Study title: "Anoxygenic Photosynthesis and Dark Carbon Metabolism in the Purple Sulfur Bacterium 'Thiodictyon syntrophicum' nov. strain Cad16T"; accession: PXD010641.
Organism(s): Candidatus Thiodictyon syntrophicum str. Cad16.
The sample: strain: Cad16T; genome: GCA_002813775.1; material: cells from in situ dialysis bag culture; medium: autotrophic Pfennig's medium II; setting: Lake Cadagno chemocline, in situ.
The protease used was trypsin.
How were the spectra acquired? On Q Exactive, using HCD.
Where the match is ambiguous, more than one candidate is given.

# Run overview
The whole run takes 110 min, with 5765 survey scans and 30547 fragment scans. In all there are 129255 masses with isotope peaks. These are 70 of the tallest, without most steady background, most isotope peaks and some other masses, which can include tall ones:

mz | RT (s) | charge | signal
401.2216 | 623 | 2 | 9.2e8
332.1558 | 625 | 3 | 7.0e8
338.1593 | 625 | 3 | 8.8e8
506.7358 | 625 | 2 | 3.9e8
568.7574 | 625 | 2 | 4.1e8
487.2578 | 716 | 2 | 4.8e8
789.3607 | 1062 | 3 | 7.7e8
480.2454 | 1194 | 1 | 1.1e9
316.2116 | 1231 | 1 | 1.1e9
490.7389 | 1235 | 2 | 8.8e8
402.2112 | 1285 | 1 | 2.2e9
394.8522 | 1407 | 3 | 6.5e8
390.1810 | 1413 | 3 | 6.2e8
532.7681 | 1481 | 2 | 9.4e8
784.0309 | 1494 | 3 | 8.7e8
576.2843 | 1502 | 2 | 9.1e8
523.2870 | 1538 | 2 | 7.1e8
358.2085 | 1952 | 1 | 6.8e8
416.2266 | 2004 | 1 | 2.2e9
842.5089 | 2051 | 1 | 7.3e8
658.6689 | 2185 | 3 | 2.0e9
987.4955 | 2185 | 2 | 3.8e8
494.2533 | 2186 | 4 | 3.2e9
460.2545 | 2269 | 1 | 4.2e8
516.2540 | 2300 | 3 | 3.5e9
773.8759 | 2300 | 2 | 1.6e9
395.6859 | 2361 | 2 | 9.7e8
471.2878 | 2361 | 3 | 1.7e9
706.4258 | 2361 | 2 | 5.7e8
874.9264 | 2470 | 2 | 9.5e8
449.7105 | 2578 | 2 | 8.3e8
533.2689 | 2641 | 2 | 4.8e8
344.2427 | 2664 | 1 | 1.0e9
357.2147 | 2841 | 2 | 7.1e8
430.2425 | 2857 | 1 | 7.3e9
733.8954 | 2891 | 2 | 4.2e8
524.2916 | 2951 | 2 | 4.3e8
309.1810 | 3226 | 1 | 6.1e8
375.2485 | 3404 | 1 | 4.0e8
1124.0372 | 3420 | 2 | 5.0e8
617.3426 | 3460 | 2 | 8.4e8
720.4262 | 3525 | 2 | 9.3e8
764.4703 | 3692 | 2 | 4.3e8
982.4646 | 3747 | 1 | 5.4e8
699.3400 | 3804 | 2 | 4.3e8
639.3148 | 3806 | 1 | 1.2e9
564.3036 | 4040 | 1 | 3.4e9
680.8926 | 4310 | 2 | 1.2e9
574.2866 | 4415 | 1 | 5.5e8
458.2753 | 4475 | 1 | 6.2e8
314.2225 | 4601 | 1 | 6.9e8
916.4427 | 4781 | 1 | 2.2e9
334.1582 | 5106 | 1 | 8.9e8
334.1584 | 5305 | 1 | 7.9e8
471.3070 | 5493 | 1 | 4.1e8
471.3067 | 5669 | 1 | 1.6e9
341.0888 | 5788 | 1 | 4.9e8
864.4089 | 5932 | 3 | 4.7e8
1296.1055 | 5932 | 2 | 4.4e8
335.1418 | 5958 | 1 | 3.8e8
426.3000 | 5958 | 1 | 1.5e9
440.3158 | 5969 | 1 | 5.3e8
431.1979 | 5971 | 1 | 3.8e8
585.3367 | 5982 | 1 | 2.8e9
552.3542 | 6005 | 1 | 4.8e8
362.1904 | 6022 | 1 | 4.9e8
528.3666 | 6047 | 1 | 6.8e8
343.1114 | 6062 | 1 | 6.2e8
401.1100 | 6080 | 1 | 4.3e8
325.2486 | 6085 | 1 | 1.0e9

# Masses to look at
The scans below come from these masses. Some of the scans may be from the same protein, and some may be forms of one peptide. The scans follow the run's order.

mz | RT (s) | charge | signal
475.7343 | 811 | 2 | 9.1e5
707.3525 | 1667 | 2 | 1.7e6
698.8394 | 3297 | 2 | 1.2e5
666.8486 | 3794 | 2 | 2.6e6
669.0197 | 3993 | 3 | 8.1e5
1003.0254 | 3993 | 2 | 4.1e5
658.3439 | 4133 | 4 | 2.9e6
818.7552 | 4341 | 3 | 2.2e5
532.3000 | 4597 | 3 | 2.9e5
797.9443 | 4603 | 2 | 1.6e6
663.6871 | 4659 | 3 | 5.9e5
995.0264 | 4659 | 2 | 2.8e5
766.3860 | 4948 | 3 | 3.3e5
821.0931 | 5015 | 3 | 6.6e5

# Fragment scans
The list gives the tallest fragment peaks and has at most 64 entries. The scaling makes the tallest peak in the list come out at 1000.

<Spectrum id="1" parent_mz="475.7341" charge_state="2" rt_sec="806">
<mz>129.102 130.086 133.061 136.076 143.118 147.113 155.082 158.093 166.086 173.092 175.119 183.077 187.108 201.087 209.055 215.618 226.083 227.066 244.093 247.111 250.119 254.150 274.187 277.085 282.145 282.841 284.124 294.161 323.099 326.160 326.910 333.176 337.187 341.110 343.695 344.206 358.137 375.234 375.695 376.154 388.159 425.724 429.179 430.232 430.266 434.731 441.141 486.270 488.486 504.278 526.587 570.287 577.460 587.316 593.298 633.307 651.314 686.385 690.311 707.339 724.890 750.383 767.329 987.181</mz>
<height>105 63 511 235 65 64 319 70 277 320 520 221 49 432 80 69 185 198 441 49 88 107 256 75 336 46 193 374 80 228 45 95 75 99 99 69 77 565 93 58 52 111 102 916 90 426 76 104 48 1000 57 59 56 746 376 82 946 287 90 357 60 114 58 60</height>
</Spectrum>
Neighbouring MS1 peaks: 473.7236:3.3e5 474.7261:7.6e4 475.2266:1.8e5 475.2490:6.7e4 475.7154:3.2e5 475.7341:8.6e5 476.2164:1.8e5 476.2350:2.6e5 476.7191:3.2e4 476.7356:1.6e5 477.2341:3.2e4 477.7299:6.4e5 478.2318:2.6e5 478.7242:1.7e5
ID: EAVM(+15.99)ETVR
Chance of being right: 99%
What each peak is:
ion	m/z
y1-NH3	158.09
a2	173.09
y1	175.12
b2-H2O	183.08
b2	201.09
y2	274.19
b3-H2O	282.15
y5-CH4SO^2	294.16
y5^2	326.16
y6-CH4SO^2	343.70
y3	375.23
y6^2	375.70
internal-VM(+15.99)E	376.15
b4-H2O	429.18
y4-H2O	486.27
y4	504.28
y5-CH4SO	587.32
y5-H2O	633.31
y5	651.31
y6-CH4SO	686.39
y6	750.38

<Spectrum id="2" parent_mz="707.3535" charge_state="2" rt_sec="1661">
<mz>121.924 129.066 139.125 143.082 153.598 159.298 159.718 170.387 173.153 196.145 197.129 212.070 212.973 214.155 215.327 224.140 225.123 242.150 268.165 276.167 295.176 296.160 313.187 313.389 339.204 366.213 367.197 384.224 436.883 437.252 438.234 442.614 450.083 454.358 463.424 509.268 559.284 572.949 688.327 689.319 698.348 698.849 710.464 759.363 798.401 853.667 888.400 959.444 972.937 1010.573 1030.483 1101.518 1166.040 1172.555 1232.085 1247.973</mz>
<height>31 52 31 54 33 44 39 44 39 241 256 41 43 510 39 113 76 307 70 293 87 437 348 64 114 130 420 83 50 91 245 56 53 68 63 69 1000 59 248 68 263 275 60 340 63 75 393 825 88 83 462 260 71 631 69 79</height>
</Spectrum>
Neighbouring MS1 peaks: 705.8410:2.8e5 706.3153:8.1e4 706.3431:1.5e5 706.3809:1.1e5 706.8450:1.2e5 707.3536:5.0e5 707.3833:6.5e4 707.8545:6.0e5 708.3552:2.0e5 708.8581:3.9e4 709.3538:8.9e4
ID: QLAAAAEAEPGETR
Chance of being right: 99%
What each peak is:
ion	m/z
internal-AA	143.08
a2	214.16
b2-H2O	224.14
b2-NH3	225.12
b2	242.15
y2	276.17
b3-H2O	295.18
b3-NH3	296.16
b3	313.19
b4-H2O	366.21
b4-NH3	367.20
b4	384.22
b5-H2O	437.25
b5-NH3	438.23
b6-NH3	509.27
y5	559.28
y6	688.33
precursor-H2O^2	698.35
precursor-H2O^2 iso1	698.85
y7	759.36
y8	888.40
y9	959.44
y10	1030.48
y11	1101.52
y12	1172.56

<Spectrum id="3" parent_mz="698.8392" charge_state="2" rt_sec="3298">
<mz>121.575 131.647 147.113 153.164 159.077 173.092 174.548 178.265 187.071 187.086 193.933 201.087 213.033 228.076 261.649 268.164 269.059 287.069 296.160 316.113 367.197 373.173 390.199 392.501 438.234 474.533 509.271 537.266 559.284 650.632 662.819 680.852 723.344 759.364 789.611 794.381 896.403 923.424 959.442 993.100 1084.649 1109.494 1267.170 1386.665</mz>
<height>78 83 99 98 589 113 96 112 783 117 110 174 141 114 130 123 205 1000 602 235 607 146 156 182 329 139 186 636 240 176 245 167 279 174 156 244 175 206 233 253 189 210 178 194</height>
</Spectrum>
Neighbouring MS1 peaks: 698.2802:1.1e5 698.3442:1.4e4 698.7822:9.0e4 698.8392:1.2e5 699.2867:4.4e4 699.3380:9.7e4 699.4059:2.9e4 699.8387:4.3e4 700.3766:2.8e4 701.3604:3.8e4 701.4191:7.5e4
Compared with scan 2, this peptide measures about 17.03 Da lighter. Recurring here: scan 2's y5, y7 and y9. Moved by the same mass: scan 2's b3 to 296.16, b4 to 367.20.
ID: (-17.03)-QLAAAAEAEPGETR
Chance of being right: 90%
What each peak is:
ion	m/z
a3	268.16
b3	296.16
b4	367.20
b5	438.23
b6	509.27
y5	559.28
y7	759.36
y9	959.44

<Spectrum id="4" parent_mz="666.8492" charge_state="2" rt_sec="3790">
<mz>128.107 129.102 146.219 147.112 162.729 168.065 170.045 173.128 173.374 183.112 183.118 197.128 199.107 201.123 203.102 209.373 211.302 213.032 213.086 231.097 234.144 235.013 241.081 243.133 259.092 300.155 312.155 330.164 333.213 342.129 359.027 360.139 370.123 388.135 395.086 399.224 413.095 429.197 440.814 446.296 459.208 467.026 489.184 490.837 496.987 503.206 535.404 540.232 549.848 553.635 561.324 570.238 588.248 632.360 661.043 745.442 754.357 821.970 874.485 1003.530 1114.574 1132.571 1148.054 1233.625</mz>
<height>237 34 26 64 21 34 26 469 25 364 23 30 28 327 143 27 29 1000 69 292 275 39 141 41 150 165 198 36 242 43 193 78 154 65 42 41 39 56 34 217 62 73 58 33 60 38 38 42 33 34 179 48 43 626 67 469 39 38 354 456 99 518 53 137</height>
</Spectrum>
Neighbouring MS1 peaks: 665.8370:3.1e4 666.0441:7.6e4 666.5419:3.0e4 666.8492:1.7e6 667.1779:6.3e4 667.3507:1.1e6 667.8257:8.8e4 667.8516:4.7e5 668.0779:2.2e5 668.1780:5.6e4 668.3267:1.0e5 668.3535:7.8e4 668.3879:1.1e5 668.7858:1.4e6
ID: VTEEEIADIVSK
Chance of being right: 99%
What each peak is:
ion	m/z
y1-H2O	129.10
y1	147.11
a2	173.13
b2-H2O	183.11
b2	201.12
internal-TE-CO	203.10
internal-TE-H2O	213.09
internal-TE	231.10
y2	234.14
internal-EE-H2O	241.08
internal-EI	243.13
internal-EE	259.09
internal-IAD	300.16
b3-H2O	312.16
b3	330.16
y3	333.21
internal-TEE-H2O	342.13
internal-TEE	360.14
internal-EEE-H2O	370.12
internal-EEE	388.14
internal-ADIV	399.22
internal-EIAD	429.20
y4	446.30
b4	459.21
internal-TEEE	489.18
y5	561.32
b5-H2O	570.24
b5	588.25
y6	632.36
y7	745.44
b7-H2O	754.36
y8	874.49
y9	1003.53
y10	1132.57
y11	1233.63

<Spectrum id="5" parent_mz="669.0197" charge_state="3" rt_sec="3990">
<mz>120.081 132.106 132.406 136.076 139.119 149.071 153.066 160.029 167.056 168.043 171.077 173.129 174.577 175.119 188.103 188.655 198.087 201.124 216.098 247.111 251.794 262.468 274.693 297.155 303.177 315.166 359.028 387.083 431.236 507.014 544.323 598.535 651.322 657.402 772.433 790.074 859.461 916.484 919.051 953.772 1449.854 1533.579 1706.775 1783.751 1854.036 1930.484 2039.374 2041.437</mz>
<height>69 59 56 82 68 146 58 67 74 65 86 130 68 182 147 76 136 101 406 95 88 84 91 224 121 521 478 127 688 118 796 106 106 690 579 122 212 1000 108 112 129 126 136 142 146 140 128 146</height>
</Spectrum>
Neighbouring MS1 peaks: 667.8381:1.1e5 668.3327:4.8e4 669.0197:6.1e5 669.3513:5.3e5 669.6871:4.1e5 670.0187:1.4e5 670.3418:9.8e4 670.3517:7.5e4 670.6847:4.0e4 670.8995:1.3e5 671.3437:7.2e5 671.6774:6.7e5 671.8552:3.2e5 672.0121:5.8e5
ID: NTVIVM(+15.99)TSNLGSDIIQQR
Chance of being right: 99%
What each peak is:
ion	m/z
internal-TV-CO	173.13
y1	175.12
a2	188.10
b2-H2O	198.09
internal-TV	201.12
b2	216.10
internal-VM(+15.99)	247.11
b3-H2O	297.16
y2	303.18
b3	315.17
y3	431.24
y4	544.32
y5	657.40
y6	772.43
y7	859.46
y8	916.48

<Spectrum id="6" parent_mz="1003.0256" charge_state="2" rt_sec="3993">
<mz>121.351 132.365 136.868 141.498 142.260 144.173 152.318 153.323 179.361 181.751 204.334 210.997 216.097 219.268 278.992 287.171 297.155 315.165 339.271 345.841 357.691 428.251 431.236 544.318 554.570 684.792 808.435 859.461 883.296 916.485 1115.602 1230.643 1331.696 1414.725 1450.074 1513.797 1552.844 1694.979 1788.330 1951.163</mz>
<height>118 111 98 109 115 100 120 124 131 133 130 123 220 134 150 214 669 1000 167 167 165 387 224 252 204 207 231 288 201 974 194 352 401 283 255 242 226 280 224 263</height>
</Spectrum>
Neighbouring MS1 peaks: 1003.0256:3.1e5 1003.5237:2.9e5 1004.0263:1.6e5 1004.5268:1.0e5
The same neutral mass as scan 5, at another charge and at about the same time. The peaks in common include scan 5's b2, b3, y3, y4, y7 and y8.
ID: NTVIVM(+15.99)TSNLGSDIIQQR
Chance of being right: 99%
What each peak is:
ion	m/z
b2	216.10
a3	287.17
b3-H2O	297.16
b3	315.17
b4	428.25
y3	431.24
y4	544.32
y7	859.46
y8	916.49
y11	1230.64
y12	1331.70
y13-CH4SO	1414.73
y14-CH4SO	1513.80

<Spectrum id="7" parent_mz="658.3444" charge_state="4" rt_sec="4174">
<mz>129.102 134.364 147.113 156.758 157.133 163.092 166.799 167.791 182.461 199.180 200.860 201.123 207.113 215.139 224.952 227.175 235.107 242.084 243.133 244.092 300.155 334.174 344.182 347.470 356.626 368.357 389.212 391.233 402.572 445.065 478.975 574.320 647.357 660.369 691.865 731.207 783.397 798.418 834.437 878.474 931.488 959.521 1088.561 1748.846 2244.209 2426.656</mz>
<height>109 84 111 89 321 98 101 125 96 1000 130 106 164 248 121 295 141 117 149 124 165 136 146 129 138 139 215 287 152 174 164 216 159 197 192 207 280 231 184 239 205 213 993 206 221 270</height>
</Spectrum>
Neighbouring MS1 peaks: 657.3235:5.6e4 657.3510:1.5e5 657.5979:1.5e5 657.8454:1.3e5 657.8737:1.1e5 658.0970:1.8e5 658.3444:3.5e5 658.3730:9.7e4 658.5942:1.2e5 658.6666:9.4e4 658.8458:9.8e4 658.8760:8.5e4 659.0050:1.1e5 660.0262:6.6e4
ID: unassigned

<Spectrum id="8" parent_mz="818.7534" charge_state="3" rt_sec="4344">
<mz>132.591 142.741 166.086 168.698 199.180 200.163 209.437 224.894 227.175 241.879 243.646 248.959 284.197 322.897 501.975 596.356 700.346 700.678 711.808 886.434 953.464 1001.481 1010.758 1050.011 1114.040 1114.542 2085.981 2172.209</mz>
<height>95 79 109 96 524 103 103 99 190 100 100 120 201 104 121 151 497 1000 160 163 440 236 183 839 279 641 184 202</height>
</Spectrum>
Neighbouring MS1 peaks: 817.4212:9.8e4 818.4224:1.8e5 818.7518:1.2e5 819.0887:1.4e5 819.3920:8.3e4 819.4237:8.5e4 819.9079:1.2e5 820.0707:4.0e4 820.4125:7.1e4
ID: LIGAPPGYVGYDEGGYLTEAVRR with an M+1 precursor
Chance of being right: 60%
What each peak is:
ion	m/z
a2	199.18
b2	227.18
b3	284.20
y18^2	1001.48
y19^2	1050.01
y21^2	1114.04
y21^2 iso1	1114.54

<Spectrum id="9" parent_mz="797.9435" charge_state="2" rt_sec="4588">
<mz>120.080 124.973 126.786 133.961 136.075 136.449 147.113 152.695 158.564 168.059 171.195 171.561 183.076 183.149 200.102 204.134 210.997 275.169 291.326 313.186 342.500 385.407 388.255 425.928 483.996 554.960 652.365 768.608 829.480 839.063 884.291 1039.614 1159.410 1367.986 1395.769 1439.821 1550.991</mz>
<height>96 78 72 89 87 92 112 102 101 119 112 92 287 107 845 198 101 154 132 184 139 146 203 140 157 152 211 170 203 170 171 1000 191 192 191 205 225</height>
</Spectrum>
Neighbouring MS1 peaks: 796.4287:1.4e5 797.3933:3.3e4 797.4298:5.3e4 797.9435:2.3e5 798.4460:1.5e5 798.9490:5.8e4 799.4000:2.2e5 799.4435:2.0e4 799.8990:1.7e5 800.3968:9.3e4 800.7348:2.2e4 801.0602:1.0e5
ID: AQLENPLAQEILAGK
Chance of being right: 99%
What each peak is:
ion	m/z
y1	147.11
b2-NH3	183.08
b2	200.10
y2	204.13
y3	275.17
b3	313.19
y4	388.26
internal-PLAQEI	652.37
y8	829.48
y10	1039.61
y13	1395.77

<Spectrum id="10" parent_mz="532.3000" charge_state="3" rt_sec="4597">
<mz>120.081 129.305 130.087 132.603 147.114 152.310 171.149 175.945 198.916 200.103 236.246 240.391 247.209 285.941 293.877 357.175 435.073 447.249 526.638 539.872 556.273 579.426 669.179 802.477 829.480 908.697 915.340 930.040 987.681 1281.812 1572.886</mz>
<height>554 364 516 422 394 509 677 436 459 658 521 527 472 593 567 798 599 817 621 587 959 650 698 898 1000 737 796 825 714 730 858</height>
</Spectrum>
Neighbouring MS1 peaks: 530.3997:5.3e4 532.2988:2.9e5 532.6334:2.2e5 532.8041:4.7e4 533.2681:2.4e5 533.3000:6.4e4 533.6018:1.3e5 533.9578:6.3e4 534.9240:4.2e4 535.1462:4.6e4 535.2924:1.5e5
The same neutral mass as scan 9, in a different charge state and at about the same time. Recurring here: scan 9's b2, y1 and y8.
ID: AQLENPLAQEILAGK
Chance of being right: 90%
What each peak is:
ion	m/z
y1-NH3	130.09
y1	147.11
b2	200.10
b5	556.27
y8	829.48

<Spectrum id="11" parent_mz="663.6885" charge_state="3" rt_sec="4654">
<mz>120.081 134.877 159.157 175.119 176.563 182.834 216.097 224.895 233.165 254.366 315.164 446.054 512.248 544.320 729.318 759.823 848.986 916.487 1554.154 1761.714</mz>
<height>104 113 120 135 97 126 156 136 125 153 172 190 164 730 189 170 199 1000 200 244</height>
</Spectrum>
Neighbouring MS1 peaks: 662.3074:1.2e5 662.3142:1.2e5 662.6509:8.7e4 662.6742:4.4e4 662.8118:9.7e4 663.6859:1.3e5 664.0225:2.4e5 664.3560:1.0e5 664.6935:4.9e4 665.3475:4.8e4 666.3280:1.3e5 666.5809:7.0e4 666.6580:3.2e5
Against scan 6, the neutral mass is about 15.99 Da lighter. The peaks in common include that scan's b2, b3, y4 and y8.
ID: NTVIVMTSNLGSDIIQQR
Chance of being right: 90%
What each peak is:
ion	m/z
y1	175.12
b2	216.10
b3	315.16
y4	544.32
y8	916.49

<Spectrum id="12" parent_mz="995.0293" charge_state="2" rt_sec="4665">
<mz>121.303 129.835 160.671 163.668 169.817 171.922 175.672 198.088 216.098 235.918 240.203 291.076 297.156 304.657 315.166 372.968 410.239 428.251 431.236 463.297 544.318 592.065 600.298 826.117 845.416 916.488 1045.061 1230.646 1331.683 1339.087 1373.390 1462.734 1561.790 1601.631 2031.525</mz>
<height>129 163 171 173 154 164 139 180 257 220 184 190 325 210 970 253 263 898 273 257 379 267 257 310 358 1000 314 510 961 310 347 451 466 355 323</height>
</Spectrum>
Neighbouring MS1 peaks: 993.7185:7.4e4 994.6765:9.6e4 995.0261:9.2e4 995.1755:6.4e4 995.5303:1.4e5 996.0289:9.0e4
The same neutral mass as scan 11, in a different charge state and at about the same time. Recurring here: scan 11's b2, b3, y4 and y8.
ID: NTVIVMTSNLGSDIIQQR
Chance of being right: 99%
What each peak is:
ion	m/z
b2-H2O	198.09
b2	216.10
b3-H2O	297.16
b3	315.17
b4-H2O	410.24
b4	428.25
y3	431.24
y4	544.32
y8	916.49
y11	1230.65
y12	1331.68
y13	1462.73
y14	1561.79

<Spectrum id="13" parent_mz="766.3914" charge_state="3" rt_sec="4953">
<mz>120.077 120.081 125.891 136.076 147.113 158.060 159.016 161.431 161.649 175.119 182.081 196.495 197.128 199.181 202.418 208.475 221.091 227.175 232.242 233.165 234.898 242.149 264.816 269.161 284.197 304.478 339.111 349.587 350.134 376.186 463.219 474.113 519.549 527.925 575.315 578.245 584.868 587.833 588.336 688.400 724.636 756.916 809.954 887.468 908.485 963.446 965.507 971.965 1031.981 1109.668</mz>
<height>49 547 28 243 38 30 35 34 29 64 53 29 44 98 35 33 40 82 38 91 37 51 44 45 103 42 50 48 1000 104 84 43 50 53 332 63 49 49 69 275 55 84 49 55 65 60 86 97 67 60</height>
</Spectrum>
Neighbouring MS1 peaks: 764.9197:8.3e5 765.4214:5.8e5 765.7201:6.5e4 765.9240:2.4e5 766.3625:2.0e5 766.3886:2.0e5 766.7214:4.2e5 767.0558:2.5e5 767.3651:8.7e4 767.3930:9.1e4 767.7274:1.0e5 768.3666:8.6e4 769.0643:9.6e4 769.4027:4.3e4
ID: LIGAPPGYVGYDEGGYLTEAVR
Chance of being right: 90%
What each peak is:
ion	m/z
Imm-Y	136.08
y1	175.12
a2	199.18
b2	227.18
internal-IGA	242.15
b3	284.20
y5	575.32
y6	688.40
y8	908.49
y18-NH3^2	963.45
y9	965.51
y18^2	971.97

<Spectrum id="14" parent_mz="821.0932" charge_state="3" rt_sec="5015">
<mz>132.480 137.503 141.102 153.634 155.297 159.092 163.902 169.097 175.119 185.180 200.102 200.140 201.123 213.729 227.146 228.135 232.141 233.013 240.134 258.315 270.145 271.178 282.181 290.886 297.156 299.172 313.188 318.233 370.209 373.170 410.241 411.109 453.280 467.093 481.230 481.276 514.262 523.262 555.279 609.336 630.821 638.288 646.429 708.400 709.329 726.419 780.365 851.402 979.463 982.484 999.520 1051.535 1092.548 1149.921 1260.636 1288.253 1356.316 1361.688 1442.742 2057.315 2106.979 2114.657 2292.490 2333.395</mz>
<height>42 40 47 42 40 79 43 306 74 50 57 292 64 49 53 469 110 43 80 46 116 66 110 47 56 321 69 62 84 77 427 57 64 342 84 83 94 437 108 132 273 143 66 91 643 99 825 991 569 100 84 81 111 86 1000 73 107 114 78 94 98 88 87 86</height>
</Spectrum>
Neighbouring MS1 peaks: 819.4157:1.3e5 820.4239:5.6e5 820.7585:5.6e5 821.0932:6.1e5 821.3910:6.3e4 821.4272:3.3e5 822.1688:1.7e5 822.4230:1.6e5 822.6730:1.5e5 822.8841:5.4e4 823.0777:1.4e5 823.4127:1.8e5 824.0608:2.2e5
ID: no reliable match

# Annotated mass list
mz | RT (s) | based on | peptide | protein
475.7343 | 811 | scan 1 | EAVM(+15.99)ETVR | clpB
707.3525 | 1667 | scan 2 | QLAAAAEAEPGETR | clpB
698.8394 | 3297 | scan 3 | (-17.03)-QLAAAAEAEPGETR | clpB
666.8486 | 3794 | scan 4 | VTEEEIADIVSK | clpB
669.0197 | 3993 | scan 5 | NTVIVM(+15.99)TSNLGSDIIQQR | clpB
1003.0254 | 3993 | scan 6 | NTVIVM(+15.99)TSNLGSDIIQQR | clpB
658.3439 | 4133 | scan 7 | unknown | -
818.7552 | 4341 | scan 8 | LIGAPPGYVGYDEGGYLTEAVRR with an M+1 precursor (uncertain) | clpB, if the peptide is right
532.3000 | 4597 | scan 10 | AQLENPLAQEILAGK | clpB
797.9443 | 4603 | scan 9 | AQLENPLAQEILAGK | clpB
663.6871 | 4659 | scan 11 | NTVIVMTSNLGSDIIQQR | clpB
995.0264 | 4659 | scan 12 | NTVIVMTSNLGSDIIQQR | clpB
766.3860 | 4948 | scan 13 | LIGAPPGYVGYDEGGYLTEAVR | clpB
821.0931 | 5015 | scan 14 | unknown | -

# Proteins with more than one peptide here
- Scans 1, 2, 3, 4, 5, 6, 9, 10, 11, 12 and 13: 6 peptides of Chaperone protein ClpB (clpB, A0A2K8U632, Candidatus Thiodictyon). These scans cover residues 513-526, 532-543, 647-668, 712-729, 740-747 and 824-838 of its 866 residues. Scan 8 may belong here too.